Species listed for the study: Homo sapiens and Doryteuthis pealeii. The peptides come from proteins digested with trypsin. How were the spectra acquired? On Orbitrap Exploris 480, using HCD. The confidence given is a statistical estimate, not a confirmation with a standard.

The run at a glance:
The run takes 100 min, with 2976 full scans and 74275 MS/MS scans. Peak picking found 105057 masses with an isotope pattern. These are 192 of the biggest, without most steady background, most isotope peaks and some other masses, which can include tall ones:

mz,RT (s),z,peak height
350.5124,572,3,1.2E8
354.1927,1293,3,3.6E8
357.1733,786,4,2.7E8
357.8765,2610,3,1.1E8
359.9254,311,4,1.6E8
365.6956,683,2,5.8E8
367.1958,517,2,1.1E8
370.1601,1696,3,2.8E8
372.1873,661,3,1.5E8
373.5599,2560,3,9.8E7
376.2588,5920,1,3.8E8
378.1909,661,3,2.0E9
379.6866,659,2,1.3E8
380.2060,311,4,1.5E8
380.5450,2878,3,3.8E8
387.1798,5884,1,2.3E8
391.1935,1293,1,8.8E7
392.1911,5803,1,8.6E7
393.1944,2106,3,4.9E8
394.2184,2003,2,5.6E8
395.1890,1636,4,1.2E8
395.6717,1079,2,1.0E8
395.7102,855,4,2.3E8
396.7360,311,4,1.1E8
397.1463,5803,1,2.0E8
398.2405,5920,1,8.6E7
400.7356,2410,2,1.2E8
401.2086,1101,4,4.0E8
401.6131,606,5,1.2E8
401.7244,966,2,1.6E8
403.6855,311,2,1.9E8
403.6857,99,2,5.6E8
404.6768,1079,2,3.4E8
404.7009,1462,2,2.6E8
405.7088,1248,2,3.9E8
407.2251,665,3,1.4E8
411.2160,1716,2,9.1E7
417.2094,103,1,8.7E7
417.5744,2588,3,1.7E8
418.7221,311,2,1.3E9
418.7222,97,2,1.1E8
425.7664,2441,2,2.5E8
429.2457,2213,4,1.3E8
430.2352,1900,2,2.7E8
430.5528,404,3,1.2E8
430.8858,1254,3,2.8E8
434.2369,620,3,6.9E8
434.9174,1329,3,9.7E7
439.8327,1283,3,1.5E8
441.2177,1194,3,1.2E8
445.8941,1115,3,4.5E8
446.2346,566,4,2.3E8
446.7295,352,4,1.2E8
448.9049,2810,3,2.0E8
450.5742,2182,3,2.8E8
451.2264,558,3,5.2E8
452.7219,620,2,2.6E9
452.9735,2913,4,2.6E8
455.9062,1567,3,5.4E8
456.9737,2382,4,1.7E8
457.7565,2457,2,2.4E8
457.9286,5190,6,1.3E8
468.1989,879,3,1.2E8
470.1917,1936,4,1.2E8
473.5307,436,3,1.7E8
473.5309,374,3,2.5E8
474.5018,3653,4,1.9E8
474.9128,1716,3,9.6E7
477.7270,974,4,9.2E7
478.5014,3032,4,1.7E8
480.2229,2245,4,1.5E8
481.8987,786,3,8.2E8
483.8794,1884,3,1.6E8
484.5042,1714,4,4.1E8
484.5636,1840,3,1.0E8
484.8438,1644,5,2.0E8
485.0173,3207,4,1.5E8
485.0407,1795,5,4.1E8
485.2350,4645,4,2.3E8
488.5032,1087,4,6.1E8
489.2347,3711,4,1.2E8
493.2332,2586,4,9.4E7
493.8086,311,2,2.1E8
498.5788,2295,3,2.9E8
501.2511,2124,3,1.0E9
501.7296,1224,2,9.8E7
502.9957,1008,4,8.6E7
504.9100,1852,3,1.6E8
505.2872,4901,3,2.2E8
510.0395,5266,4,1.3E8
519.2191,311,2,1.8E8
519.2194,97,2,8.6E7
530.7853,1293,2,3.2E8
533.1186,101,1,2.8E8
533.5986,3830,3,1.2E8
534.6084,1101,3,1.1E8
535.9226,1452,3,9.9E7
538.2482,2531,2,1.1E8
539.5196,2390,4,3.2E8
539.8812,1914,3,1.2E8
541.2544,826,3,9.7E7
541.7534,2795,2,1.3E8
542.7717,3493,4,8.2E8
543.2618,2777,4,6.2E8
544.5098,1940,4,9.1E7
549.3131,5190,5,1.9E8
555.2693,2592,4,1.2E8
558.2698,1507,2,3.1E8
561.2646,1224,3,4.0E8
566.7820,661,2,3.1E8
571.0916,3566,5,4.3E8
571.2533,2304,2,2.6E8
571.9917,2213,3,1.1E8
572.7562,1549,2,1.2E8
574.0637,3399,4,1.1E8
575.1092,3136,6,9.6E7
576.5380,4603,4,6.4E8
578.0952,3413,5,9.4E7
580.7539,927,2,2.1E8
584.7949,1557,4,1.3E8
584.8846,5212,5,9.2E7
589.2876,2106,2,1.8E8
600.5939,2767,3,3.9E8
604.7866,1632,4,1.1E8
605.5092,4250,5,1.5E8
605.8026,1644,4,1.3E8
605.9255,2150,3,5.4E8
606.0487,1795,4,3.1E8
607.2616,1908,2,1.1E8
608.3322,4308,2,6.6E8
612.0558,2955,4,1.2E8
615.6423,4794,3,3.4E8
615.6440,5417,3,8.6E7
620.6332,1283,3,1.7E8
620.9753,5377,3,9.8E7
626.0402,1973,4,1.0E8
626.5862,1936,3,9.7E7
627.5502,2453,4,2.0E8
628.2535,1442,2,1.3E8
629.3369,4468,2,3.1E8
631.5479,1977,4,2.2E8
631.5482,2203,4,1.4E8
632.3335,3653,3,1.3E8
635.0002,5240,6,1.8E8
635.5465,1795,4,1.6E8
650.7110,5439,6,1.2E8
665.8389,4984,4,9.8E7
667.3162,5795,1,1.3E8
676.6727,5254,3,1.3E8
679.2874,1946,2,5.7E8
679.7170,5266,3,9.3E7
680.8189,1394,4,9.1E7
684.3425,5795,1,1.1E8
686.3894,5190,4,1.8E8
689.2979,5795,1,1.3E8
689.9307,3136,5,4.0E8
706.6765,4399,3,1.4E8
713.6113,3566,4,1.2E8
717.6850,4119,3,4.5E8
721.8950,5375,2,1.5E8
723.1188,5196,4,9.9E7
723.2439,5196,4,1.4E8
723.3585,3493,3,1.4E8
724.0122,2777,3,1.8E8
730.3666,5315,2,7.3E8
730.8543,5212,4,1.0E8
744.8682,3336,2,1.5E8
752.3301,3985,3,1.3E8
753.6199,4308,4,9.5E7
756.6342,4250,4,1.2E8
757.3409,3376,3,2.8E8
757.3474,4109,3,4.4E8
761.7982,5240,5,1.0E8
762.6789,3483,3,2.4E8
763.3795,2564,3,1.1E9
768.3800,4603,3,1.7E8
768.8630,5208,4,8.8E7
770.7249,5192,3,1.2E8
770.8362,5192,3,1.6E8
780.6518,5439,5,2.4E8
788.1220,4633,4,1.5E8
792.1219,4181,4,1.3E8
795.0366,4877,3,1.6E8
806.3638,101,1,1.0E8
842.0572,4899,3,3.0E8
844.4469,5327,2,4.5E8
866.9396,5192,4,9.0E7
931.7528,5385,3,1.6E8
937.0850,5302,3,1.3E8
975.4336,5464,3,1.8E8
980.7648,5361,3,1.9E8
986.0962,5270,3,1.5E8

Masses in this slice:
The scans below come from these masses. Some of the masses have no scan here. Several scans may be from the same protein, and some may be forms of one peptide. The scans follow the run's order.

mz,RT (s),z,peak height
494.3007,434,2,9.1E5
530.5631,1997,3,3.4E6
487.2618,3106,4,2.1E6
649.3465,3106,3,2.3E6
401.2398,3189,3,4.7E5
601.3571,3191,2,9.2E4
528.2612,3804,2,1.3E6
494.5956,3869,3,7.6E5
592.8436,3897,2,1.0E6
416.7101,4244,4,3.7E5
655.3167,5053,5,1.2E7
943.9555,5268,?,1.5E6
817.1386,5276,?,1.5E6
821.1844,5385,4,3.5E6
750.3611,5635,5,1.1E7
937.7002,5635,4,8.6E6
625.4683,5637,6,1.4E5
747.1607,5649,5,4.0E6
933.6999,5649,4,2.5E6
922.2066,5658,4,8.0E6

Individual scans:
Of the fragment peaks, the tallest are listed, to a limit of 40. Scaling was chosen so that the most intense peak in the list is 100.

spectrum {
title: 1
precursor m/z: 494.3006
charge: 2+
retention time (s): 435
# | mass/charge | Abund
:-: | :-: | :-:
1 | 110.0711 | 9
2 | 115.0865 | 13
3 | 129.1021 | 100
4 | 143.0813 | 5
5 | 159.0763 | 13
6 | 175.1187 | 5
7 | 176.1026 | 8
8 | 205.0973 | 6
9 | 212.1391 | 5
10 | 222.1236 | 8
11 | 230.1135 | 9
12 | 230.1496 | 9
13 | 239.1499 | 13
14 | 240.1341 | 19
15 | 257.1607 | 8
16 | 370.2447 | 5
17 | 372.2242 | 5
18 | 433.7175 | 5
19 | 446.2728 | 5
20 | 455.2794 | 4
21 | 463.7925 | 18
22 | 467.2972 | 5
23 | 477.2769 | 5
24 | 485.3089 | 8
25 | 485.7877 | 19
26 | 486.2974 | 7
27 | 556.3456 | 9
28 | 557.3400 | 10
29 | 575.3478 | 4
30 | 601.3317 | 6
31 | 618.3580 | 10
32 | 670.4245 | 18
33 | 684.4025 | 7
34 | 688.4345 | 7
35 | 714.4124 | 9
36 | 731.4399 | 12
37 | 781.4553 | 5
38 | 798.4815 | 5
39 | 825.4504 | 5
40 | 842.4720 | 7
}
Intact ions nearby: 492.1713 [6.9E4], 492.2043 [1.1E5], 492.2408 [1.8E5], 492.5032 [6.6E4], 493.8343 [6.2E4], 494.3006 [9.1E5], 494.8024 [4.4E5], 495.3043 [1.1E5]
Fragment annotation: y1-NH3 159.0763 | y1 176.1026 | b4-H2O^2+ 212.1391 | y2-NH3 230.1135 | b2-H2O 239.1499 | b2-NH3 240.1341 | b2 257.1607 | b3 370.2447 | ATKA internal 372.2242 | y4 446.2728 | parent-NH3^2+ 485.7877 | y6-NH3 601.3317 | y6 618.3580 | b6 670.4245 | y7-NH3 714.4124 | y7 731.4399 | y8-NH3 842.4720
Top hit: KQLATKAAR[Deamidated]
Est. probability: 0.90
Could also be: none close
From: Histone H3.2 (H3C15, Q71DI3, Homo sapiens) (or a close relative)

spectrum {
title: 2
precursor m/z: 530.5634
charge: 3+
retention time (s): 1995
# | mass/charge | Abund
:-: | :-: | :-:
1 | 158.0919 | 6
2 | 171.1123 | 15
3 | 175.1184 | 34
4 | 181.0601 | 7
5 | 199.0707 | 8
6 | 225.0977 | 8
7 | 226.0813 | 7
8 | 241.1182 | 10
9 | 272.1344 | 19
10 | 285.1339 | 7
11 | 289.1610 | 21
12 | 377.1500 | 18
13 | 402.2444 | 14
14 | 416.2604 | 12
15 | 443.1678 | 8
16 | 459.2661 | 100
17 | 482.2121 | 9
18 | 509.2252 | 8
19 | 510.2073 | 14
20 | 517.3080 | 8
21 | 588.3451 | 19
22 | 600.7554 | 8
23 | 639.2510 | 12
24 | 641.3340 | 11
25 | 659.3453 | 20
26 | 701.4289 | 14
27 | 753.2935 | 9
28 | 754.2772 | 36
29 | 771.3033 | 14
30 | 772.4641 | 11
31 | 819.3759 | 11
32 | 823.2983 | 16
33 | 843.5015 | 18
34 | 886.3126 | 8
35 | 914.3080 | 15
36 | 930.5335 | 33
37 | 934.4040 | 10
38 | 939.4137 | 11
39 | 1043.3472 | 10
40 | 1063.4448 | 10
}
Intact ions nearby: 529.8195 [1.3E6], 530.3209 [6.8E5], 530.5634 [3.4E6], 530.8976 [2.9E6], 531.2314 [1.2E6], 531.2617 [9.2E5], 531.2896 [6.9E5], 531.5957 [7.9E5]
Fragment annotation: none made
Top hit: no reliable match

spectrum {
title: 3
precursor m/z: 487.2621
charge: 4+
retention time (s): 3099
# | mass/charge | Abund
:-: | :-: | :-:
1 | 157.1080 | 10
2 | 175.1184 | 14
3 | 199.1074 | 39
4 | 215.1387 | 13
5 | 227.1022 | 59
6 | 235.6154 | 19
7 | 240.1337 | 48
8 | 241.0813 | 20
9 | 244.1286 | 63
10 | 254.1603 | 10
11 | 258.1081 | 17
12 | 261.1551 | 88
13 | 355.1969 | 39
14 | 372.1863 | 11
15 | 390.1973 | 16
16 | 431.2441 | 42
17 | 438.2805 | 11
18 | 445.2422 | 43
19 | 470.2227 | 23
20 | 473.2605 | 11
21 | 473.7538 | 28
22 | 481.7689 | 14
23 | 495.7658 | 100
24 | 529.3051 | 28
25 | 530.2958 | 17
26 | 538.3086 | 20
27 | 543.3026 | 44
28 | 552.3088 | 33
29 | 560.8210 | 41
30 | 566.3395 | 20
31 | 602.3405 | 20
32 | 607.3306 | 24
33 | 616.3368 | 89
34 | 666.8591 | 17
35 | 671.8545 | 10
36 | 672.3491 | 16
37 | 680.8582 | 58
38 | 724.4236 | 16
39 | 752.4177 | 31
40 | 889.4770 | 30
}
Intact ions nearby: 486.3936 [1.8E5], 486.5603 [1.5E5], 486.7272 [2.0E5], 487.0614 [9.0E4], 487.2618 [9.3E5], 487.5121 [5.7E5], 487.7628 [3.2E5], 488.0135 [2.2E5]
Fragment annotation: b3-H2O^2+ 175.1184 | PE-CO internal 199.1074 | TL internal 215.1387 | PE internal 227.1022 | y4-NH3^2+ 235.6154 | y4^2+ 244.1286 | b2 254.1603 | QE internal 258.1081 | y2 261.1551 | PEK internal 355.1969 | y3-H2O 372.1863 | y3 390.1973 | b4 438.2805 | b7^2+ 445.2422 | y4-NH3 470.2227 | b8^2+ 495.7658 | b9-H2O^2+ 543.3026 | b9^2+ 552.3088 | b5 566.3395 | b10-H2O^2+ 607.3306 | b10^2+ 616.3368 | b11-H2O^2+ 671.8545 | b11-NH3^2+ 672.3491 | b11^2+ 680.8582 | a6 724.4236 | b6 752.4177 | b7 889.4770
Top hit: RPIAQWHTLQEVPEKN
Est. probability: 0.99
Could also be: none close
From: a variant or close relative of Synaptotagmin (Q25393, Doryteuthis pealeii)

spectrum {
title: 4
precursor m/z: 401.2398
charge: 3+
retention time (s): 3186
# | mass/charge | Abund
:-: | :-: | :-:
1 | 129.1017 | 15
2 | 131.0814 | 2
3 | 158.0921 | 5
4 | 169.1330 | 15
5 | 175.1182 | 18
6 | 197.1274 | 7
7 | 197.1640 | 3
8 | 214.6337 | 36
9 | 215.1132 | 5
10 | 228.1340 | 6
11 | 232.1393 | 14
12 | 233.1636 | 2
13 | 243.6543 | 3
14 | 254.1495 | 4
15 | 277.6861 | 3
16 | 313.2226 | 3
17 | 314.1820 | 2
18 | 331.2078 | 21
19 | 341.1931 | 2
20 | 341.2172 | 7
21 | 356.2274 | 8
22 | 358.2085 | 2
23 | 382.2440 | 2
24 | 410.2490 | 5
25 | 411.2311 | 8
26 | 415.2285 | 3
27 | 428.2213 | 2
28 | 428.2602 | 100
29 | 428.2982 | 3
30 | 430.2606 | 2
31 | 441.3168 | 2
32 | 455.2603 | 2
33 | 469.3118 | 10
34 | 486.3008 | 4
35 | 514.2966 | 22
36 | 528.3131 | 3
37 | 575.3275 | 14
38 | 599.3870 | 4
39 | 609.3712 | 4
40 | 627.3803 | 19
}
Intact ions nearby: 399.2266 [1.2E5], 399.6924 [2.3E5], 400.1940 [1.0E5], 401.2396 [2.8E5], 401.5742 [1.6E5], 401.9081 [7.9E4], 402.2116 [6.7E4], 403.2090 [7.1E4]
Fragment annotation: a2 131.0814 | y1-NH3 158.0921 | PV-CO internal 169.1330 | y1 175.1182 | PV internal 197.1274 | y4^2+ 214.6337 | y2-NH3 215.1132 | AGV internal 228.1340 | y2 232.1393 | PVG internal 254.1495 | y3-NH3 314.1820 | y3 331.2078 | AGVI internal 341.2172 | KAGV internal 356.2274 | b4 358.2085 | y4-H2O 410.2490 | y4-NH3 411.2311 | b5 415.2285 | y4 428.2602 | a6 486.3008 | b6 514.2966 | y5 575.3275 | a7 599.3870 | b7-H2O 609.3712 | b7 627.3803
Top hit: SAKAGVIFPVGR
Est. probability: 0.99
Could also be: none close
From: Core histone macro-H2A.1 (MACROH2A1, O75367, Homo sapiens)

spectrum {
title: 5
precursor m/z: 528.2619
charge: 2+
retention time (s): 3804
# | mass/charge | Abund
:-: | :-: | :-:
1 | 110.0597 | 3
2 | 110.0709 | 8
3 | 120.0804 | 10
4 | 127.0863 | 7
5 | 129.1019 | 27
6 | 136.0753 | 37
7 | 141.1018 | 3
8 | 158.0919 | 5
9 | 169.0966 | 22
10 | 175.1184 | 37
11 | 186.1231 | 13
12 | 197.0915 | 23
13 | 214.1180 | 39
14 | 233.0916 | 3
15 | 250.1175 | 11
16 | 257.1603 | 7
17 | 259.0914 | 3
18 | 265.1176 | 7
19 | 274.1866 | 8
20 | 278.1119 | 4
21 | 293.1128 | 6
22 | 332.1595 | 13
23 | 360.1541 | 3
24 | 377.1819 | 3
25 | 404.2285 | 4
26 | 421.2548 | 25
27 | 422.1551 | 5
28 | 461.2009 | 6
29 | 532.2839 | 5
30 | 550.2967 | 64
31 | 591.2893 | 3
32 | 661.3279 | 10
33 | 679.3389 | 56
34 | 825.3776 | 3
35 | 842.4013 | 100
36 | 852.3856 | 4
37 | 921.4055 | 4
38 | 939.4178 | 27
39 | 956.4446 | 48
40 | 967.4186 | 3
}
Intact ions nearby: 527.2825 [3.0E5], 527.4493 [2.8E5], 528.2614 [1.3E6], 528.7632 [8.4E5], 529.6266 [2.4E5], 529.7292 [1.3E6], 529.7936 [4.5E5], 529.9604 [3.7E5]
Fragment annotation: Imm-F 120.0804 | Imm-Y 136.0753 | y1-NH3 158.0919 | y1 175.1184 | a2 186.1231 | b2-NH3 197.0915 | b2 214.1180 | NY-CO internal 250.1175 | y2-NH3 257.1603 | EE internal 259.0914 | YE-CO internal 265.1176 | y2 274.1866 | NY internal 278.1119 | YE internal 293.1128 | b3-NH3 360.1541 | b3 377.1819 | y3-NH3 404.2285 | y3 421.2548 | YEE internal 422.1551 | y4-H2O 532.2839 | y4 550.2967 | y5-H2O 661.3279 | y5 679.3389 | y6-NH3 825.3776 | y6 842.4013 | y7-NH3 939.4178 | y7 956.4446
Top hit: VNYEEFVR
Est. probability: 0.99
Could also be: none close
From: Calmodulin-like protein 3 (CALML3, P27482, Homo sapiens)

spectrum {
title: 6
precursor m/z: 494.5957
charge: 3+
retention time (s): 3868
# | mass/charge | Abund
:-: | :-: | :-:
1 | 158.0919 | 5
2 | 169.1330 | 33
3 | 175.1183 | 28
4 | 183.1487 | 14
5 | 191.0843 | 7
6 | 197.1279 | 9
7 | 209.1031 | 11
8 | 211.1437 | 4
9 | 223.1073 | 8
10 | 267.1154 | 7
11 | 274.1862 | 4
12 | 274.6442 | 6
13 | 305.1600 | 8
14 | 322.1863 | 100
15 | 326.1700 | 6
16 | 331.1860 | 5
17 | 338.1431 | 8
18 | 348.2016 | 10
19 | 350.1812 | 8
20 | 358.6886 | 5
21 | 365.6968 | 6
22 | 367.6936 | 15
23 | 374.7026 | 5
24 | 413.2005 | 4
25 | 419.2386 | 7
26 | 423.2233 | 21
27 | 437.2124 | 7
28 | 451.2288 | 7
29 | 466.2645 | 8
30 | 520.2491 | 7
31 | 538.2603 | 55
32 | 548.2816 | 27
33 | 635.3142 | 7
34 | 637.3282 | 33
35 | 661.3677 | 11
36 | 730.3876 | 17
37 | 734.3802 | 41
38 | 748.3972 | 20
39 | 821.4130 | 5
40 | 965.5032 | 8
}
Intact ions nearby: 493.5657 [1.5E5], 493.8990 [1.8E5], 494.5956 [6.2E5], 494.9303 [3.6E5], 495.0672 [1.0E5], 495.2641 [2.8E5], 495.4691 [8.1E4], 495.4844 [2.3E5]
Fragment annotation: y1-NH3 158.0919 | PV-CO internal 169.1330 | y1 175.1183 | a2 183.1487 | PV internal 197.1279 | HA internal 209.1031 | b2 211.1437 | b5^2+ 274.6442 | y2-NH3 305.1600 | y2 322.1863 | b6^2+ 331.1860 | HAE internal 338.1431 | b3 348.2016 | y6-H2O^2+ 358.6886 | b7-H2O^2+ 365.6968 | y6^2+ 367.6936 | b7^2+ 374.7026 | PVTD internal 413.2005 | b4 419.2386 | b8^2+ 423.2233 | y3 437.2124 | IHAE internal 451.2288 | y4-H2O 520.2491 | y4 538.2603 | b5 548.2816 | y5 637.3282 | b6 661.3677 | b7-H2O 730.3876 | y6 734.3802 | b7 748.3972 | y7 821.4130
Top hit: PIHAELSPVTDFR
Est. probability: 0.99
Could also be: none close
From: Splicing factor U2AF 35 kDa subunit (U2AF1, Q01081, Homo sapiens)

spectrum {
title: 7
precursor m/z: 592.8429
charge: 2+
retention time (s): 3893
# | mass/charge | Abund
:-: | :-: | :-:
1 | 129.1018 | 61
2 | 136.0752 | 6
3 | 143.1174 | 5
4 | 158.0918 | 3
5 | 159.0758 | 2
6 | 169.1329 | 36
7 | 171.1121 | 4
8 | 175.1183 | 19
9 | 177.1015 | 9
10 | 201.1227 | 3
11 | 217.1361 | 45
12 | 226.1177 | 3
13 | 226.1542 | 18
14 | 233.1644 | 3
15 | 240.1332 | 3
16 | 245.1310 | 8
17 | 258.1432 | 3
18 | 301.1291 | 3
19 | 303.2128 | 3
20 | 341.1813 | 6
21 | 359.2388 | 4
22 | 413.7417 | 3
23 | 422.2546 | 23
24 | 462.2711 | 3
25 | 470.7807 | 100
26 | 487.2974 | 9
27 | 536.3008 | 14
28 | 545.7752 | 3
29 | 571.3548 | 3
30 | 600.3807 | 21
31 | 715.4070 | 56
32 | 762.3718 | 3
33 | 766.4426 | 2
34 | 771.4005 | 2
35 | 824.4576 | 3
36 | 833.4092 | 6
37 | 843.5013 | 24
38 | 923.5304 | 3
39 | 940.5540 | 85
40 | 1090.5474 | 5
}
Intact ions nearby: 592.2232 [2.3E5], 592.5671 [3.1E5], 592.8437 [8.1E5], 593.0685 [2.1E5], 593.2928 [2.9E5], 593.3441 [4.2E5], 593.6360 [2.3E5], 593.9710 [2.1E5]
Fragment annotation: y1-NH3 158.0918 | y1 175.1183 | a2 217.1361 | PK internal 226.1542 | b2 245.1310 | b6-NH3^2+ 341.1813 | y3 359.2388 | y7-NH3^2+ 413.7417 | y7^2+ 422.2546 | y8-NH3^2+ 462.2711 | y8^2+ 470.7807 | y4 487.2974 | y9^2+ 536.3008 | y5 600.3807 | y6 715.4070 | y7 843.5013 | y8-NH3 923.5304 | y8 940.5540
Top hit: IMPKDIQLAR
Est. probability: 0.99
Could also be: none close
From: Histone H3.2 (H3C15, Q71DI3, Homo sapiens) (or a close relative)

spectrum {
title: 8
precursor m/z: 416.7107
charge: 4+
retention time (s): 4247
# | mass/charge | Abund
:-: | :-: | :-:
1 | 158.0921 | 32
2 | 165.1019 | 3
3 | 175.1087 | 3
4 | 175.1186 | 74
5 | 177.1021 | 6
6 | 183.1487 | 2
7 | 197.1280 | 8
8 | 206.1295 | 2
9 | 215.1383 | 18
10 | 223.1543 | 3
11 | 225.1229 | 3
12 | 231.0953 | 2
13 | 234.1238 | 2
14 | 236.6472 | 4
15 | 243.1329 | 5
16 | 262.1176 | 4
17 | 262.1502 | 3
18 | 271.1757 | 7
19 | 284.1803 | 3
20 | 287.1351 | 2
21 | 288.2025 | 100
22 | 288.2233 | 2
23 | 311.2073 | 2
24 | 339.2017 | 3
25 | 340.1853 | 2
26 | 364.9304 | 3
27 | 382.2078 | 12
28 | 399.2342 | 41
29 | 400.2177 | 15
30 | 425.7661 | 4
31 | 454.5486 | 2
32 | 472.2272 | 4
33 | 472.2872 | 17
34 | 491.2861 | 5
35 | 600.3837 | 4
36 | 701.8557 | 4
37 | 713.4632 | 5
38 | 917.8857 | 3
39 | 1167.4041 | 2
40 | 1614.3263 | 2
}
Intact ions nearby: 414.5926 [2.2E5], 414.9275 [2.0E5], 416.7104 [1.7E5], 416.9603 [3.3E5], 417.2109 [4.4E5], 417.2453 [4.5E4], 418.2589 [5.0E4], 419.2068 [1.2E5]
Fragment annotation: y1-NH3 158.0921 | y1 175.1186 | a3 234.1238 | y4^2+ 236.6472 | b3 262.1176 | y2 262.1502 | y7^3+ 284.1803 | y7^2+ 425.7661 | y4 472.2872 | y8^2+ 491.2861 | y5 600.3837 | y11^2+ 701.8557 | y6 713.4632
Top hit: GGFC[Carbamidomethyl]NFMHLKPISR
Est. probability: 0.98
Could also be: none close
From: Splicing factor U2AF 35 kDa subunit (U2AF1, Q01081, Homo sapiens)

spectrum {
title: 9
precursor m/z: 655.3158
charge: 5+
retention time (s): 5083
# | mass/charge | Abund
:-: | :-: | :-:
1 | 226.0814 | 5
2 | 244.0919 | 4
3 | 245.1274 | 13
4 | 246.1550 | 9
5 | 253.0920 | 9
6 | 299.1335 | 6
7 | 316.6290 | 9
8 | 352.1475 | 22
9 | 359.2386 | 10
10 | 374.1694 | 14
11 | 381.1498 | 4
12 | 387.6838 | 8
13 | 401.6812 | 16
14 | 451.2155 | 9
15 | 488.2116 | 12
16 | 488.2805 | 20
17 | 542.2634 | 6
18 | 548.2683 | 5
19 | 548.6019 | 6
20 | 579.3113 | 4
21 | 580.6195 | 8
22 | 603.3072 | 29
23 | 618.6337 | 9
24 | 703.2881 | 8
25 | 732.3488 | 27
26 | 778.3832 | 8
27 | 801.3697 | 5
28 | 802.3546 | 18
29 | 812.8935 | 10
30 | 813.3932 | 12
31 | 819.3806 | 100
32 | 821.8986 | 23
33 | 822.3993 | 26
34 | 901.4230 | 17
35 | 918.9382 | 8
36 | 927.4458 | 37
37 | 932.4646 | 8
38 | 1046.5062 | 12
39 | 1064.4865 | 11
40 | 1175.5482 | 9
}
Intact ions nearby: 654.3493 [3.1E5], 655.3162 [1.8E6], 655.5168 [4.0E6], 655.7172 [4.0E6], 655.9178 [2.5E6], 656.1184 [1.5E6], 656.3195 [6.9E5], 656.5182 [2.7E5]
Fragment annotation: none made
Top hit: unassigned

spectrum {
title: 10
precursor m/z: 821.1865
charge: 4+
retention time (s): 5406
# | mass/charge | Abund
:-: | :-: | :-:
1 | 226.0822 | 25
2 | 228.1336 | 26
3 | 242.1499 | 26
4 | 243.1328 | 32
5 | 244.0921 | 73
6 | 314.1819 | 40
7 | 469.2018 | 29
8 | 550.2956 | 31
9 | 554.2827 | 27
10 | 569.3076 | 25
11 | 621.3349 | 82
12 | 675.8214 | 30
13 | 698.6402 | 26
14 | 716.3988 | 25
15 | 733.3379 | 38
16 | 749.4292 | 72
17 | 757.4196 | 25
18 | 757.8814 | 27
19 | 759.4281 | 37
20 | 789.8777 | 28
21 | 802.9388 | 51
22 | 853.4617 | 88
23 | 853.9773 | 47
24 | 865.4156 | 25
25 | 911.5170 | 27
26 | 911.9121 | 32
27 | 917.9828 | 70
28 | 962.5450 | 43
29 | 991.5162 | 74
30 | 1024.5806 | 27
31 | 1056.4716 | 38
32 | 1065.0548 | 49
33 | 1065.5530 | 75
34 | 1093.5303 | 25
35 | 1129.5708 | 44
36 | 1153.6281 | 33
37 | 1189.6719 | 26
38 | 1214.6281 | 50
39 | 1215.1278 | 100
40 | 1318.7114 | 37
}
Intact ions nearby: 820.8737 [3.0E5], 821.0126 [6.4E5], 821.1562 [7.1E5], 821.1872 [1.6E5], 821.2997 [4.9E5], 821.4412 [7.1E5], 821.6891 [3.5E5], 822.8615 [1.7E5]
Fragment annotation: none made
Top hit: not identified

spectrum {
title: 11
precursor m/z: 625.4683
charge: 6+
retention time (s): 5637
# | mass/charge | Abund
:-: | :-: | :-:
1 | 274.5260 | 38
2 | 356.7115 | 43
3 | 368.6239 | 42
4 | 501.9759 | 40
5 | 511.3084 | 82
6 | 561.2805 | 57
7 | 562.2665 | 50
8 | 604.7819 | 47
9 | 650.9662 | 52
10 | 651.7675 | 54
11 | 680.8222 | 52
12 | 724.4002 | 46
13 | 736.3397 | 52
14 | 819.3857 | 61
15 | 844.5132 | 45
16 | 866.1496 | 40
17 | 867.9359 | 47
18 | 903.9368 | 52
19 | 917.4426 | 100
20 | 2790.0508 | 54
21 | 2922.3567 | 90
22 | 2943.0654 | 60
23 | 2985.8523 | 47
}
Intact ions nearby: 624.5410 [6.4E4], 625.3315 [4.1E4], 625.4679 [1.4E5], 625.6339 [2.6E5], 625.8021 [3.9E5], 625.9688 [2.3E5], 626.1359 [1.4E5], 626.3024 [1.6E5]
Fragment annotation: y4 511.3084 | y11^2+ 680.8222 | y12-H2O^2+ 736.3397 | y15^2+ 903.9368 | y7 917.4426
Top hit: FQSSAVM[Oxidation]ALQEASEAYLVGLFEDTNLC[Cysteinyl]AIHAKR
Est. probability: 0.35
Could also be: none close
From: Histone H3.2 (H3C15, Q71DI3, Homo sapiens), if the peptide is right

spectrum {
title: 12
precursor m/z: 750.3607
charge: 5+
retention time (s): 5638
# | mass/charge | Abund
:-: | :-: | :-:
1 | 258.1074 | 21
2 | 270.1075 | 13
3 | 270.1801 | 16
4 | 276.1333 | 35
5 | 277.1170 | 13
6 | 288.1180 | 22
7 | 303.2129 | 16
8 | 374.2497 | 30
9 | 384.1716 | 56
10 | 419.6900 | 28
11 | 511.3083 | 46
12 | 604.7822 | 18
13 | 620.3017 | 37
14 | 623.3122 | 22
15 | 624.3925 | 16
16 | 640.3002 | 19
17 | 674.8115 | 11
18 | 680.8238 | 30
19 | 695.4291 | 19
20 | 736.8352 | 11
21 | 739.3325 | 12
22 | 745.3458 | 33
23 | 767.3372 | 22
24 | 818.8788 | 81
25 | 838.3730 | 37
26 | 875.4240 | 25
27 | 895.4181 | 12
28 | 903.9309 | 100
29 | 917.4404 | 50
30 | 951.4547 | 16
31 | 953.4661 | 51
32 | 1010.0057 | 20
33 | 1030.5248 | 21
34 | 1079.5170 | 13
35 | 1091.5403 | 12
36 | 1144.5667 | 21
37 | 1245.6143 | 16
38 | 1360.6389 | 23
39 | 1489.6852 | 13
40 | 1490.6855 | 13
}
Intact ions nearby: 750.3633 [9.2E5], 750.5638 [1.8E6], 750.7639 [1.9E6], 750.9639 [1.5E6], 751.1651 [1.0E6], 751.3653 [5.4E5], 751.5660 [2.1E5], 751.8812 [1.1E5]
Fragment annotation: QE internal 258.1074 | EAS-H2O internal 270.1075 | LVG internal 270.1801 | b2 276.1333 | FE internal 277.1170 | EAS internal 288.1180 | y2 303.2129 | y3 374.2497 | y4 511.3083 | b6 620.3017 | y10^2+ 623.3122 | y5 624.3925 | y11^2+ 680.8238 | y6 695.4291 | y12-NH3^2+ 736.8352 | y12^2+ 745.3458 | b7 767.3372 | y13^2+ 818.8788 | b8 838.3730 | y14^2+ 875.4240 | y15-NH3^2+ 895.4181 | y15^2+ 903.9309 | y7 917.4404 | b9 951.4547 | y16^2+ 953.4661 | y17^2+ 1010.0057 | y8 1030.5248 | b10 1079.5170 | y18^2+ 1091.5403 | y9 1144.5667 | y10 1245.6143 | y11 1360.6389 | y12 1489.6852 | y12 M+1 1490.6855
Top hit: FQSSAVM[Oxidation]ALQEASEAYLVGLFEDTNLC[Cysteinyl]AIHAKR
Est. probability: 0.90
Could also be: none close
From: Histone H3.2 (H3C15, Q71DI3, Homo sapiens)

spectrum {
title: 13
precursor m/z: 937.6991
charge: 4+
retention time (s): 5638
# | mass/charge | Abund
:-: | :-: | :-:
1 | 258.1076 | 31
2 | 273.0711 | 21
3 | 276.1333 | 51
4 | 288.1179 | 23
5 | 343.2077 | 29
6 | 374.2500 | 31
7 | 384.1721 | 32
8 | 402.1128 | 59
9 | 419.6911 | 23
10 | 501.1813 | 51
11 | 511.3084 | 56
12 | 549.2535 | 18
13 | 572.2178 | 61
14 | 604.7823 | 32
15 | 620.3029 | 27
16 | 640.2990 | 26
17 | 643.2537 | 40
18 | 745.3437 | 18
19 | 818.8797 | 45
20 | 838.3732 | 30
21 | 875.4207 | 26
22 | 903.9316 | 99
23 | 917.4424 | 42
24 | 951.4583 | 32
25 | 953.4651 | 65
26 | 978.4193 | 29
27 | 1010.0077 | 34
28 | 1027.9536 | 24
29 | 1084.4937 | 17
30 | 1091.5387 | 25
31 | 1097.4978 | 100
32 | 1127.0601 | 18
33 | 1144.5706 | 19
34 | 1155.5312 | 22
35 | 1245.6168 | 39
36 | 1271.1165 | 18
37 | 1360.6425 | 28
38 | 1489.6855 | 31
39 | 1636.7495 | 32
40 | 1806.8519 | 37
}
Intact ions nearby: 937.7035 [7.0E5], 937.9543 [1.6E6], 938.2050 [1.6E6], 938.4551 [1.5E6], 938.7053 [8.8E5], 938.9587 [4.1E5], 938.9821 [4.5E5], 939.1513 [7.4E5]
Same neutral mass as scan 12, at another charge and at about the same time. Recurring here: scan 12's y12, y12^2+, y13^2+, y14^2+, y15^2+, y16^2+, y17^2+ and y18^2+.
Fragment annotation: QE internal 258.1076 | b2 276.1333 | EAS internal 288.1179 | y3 374.2500 | y4 511.3084 | b6 620.3029 | y12^2+ 745.3437 | y13^2+ 818.8797 | b8 838.3732 | y14^2+ 875.4207 | y15^2+ 903.9316 | y7 917.4424 | b9 951.4583 | y16^2+ 953.4651 | y17^2+ 1010.0077 | y18^2+ 1091.5387 | y19^2+ 1127.0601 | y9 1144.5706 | y10 1245.6168 | y11 1360.6425 | y12 1489.6855 | y13 1636.7495 | y15 1806.8519
Top hit: FQSSAVM[Oxidation]ALQEASEAYLVGLFEDTNLC[Cysteinyl]AIHAKR
Est. probability: 0.85
Could also be: none close
From: Histone H3.2 (H3C15, Q71DI3, Homo sapiens)

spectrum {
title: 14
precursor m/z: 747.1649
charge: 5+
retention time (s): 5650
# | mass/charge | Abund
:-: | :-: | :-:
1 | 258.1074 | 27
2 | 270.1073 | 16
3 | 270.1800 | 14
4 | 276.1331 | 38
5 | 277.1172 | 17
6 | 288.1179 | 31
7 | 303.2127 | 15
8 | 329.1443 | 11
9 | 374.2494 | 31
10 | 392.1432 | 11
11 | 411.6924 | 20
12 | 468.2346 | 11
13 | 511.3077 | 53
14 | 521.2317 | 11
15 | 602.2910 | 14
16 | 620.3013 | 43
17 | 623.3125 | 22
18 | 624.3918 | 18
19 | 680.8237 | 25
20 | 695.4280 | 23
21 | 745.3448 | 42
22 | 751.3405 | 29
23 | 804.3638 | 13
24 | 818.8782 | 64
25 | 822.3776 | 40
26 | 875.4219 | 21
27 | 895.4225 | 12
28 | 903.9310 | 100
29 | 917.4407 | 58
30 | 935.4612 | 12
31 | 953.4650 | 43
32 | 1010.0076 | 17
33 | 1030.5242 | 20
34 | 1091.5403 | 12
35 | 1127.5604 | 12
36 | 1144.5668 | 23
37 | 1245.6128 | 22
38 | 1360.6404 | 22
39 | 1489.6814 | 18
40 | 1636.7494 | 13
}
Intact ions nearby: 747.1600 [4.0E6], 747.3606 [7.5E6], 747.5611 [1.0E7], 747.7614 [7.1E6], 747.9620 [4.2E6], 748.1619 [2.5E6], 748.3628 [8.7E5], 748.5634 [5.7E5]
Compared with scan 12, the neutral mass is about 15.98 Da lighter. Recurring here: scan 12's y12, y12^2+, y13^2+, y14^2+, y15^2+, y16^2+, y17^2+ and y18^2+. Moved by the same mass: scan 12's b7 to 751.3405, b8 to 822.3776, b9 to 935.4612.
Fragment annotation: QE internal 258.1074 | EAS-H2O internal 270.1073 | LVG internal 270.1800 | b2 276.1331 | FE internal 277.1172 | EAS internal 288.1179 | y2 303.2127 | QEA internal 329.1443 | y3 374.2494 | FED internal 392.1432 | y4 511.3077 | b5 521.2317 | b6-H2O 602.2910 | b6 620.3013 | y10^2+ 623.3125 | y5 624.3918 | y11^2+ 680.8237 | y6 695.4280 | y12^2+ 745.3448 | b7 751.3405 | b8-H2O 804.3638 | y13^2+ 818.8782 | b8 822.3776 | y14^2+ 875.4219 | y15-NH3^2+ 895.4225 | y15^2+ 903.9310 | y7 917.4407 | b9 935.4612 | y16^2+ 953.4650 | y17^2+ 1010.0076 | y8 1030.5242 | y18^2+ 1091.5403 | y9 1144.5668 | y10 1245.6128 | y11 1360.6404 | y12 1489.6814 | y13 1636.7494
Top hit: FQSSAVMALQEASEAYLVGLFEDTNLC[Cysteinyl]AIHAKR
Est. probability: 0.90
Could also be: none close
From: Histone H3.2 (H3C15, Q71DI3, Homo sapiens)

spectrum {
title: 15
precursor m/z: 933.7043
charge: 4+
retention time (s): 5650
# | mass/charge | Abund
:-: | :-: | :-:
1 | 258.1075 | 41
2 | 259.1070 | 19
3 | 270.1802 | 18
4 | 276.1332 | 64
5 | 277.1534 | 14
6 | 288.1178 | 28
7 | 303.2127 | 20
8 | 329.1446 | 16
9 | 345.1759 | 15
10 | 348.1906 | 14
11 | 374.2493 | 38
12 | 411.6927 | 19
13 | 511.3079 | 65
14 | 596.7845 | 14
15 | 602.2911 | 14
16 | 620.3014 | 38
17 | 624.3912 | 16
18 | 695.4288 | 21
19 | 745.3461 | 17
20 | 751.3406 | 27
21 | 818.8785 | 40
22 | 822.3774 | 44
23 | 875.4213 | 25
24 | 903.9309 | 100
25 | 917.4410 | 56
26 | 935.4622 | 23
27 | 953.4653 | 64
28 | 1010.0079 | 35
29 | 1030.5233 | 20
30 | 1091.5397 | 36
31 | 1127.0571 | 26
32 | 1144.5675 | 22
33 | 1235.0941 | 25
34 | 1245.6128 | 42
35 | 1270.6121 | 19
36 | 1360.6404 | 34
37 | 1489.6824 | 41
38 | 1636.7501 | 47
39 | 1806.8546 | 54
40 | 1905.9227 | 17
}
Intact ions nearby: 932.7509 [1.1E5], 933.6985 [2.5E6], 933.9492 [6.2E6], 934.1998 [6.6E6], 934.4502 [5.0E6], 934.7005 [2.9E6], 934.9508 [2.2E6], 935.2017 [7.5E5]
Same neutral mass as scan 14, in a different charge state and at about the same time. Shared peaks include that scan's y12^2+, y13, y13^2+, y14^2+, y15^2+, y16^2+, y17^2+ and y18^2+.
Fragment annotation: QE internal 258.1075 | b2-NH3 259.1070 | LVG internal 270.1802 | b2 276.1332 | YL internal 277.1534 | EAS internal 288.1178 | y2 303.2127 | QEA internal 329.1446 | SSAV internal 345.1759 | AYL internal 348.1906 | y3 374.2493 | y4 511.3079 | b6-H2O 602.2911 | b6 620.3014 | y5 624.3912 | y6 695.4288 | y12^2+ 745.3461 | b7 751.3406 | y13^2+ 818.8785 | b8 822.3774 | y14^2+ 875.4213 | y15^2+ 903.9309 | y7 917.4410 | b9 935.4622 | y16^2+ 953.4653 | y17^2+ 1010.0079 | y8 1030.5233 | y18^2+ 1091.5397 | y19^2+ 1127.0571 | y9 1144.5675 | y21^2+ 1235.0941 | y10 1245.6128 | y22^2+ 1270.6121 | y11 1360.6404 | y12 1489.6824 | y13 1636.7501 | y15 1806.8546 | y16 1905.9227
Top hit: FQSSAVMALQEASEAYLVGLFEDTNLC[Cysteinyl]AIHAKR
Est. probability: 0.90
Could also be: none close
From: Histone H3.2 (H3C15, Q71DI3, Homo sapiens)

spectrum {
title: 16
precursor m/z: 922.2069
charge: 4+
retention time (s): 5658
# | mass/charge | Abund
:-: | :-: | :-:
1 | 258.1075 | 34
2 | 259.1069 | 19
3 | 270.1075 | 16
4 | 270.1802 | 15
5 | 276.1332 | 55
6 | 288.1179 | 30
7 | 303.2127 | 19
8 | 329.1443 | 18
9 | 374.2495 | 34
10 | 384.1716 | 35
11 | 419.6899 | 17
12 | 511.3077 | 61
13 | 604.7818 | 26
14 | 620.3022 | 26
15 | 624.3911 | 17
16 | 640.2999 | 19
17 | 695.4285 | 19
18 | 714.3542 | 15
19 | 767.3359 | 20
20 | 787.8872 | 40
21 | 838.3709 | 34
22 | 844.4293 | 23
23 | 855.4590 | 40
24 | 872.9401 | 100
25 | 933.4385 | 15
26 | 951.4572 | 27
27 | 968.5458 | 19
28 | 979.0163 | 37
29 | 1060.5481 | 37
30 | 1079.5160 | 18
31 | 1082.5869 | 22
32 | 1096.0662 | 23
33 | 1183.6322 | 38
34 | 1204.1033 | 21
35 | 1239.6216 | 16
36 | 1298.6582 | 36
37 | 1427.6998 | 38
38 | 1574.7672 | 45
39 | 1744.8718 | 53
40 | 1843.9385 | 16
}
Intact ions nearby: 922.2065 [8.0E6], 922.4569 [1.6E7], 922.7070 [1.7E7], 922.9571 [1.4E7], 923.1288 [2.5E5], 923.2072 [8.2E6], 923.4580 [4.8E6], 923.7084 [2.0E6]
Relative to scan 12, this peptide measures about 61.97 Da lighter. Shared peaks include scan 12's b8, b9, b10, y2, y3, y4, y5 and y6. Moved by the same mass: that scan's y7 to 855.4590, y8 to 968.5458, y9 to 1082.5869, y10 to 1183.6322, y11 to 1298.6582.
Fragment annotation: QE internal 258.1075 | b2-NH3 259.1069 | EAS-H2O internal 270.1075 | LVG internal 270.1802 | b2 276.1332 | EAS internal 288.1179 | y2 303.2127 | QEA internal 329.1443 | y3 374.2495 | y4 511.3077 | b6 620.3022 | y5 624.3911 | y6 695.4285 | y12^2+ 714.3542 | b7 767.3359 | y13^2+ 787.8872 | b8 838.3709 | y14^2+ 844.4293 | y7 855.4590 | y15^2+ 872.9401 | b9-H2O 933.4385 | b9 951.4572 | y8 968.5458 | y17^2+ 979.0163 | y18^2+ 1060.5481 | b10 1079.5160 | y9 1082.5869 | y19^2+ 1096.0662 | y10 1183.6322 | y21^2+ 1204.1033 | y22^2+ 1239.6216 | y11 1298.6582 | y12 1427.6998 | y13 1574.7672 | y15 1744.8718 | y16 1843.9385
Top hit: FQSSAVM[Oxidation]ALQEASEAYLVGLFEDTNLC[Carbamidomethyl]AIHAKR
Est. probability: 0.99
Could also be: none close
From: Histone H3.2 (H3C15, Q71DI3, Homo sapiens)

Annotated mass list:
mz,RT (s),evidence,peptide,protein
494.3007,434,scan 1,KQLATKAAR[Deamidated],H3C15 (or a close relative)
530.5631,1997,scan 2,unassigned,-
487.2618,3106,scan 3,RPIAQWHTLQEVPEKN,a variant or close relative of Synaptotagmin (Q25393)
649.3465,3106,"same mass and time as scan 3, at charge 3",RPIAQWHTLQEVPEKN,a variant or close relative of Synaptotagmin (Q25393)
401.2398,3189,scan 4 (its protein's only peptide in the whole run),SAKAGVIFPVGR,MACROH2A1 (rests on one peptide)
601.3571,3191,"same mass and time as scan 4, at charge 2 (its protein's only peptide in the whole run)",SAKAGVIFPVGR,MACROH2A1 (rests on one peptide)
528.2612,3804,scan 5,VNYEEFVR,CALML3
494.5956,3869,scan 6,PIHAELSPVTDFR,U2AF1
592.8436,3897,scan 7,IMPKDIQLAR,H3C15 (or a close relative)
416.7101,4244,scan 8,GGFC[Carbamidomethyl]NFMHLKPISR,U2AF1
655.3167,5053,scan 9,unassigned,-
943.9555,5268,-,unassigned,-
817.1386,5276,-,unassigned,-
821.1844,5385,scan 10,unassigned,-
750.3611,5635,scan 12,FQSSAVM[Oxidation]ALQEASEAYLVGLFEDTNLC[Cysteinyl]AIHAKR,H3C15
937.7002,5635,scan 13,FQSSAVM[Oxidation]ALQEASEAYLVGLFEDTNLC[Cysteinyl]AIHAKR,H3C15
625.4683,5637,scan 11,FQSSAVM[Oxidation]ALQEASEAYLVGLFEDTNLC[Cysteinyl]AIHAKR (only a guess),"H3C15, if the peptide is right"
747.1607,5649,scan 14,FQSSAVMALQEASEAYLVGLFEDTNLC[Cysteinyl]AIHAKR,H3C15
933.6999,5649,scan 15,FQSSAVMALQEASEAYLVGLFEDTNLC[Cysteinyl]AIHAKR,H3C15
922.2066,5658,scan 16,FQSSAVM[Oxidation]ALQEASEAYLVGLFEDTNLC[Carbamidomethyl]AIHAKR,H3C15

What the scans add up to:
- Scans 1, 7, 12, 13, 14, 15 and 16: 3 peptides of Histone H3.2 (H3C15, Q71DI3, Homo sapiens). These scans cover residues 19-27, 85-117 and 120-129 of its 136 residues. 2 of the peptides could also come from a close relative. Scan 11 may belong here too.
- Scans 6 and 8: 2 peptides of Splicing factor U2AF 35 kDa subunit (U2AF1, Q01081, Homo sapiens). These scans cover residues 139-151 and 166-179 of its 240 residues.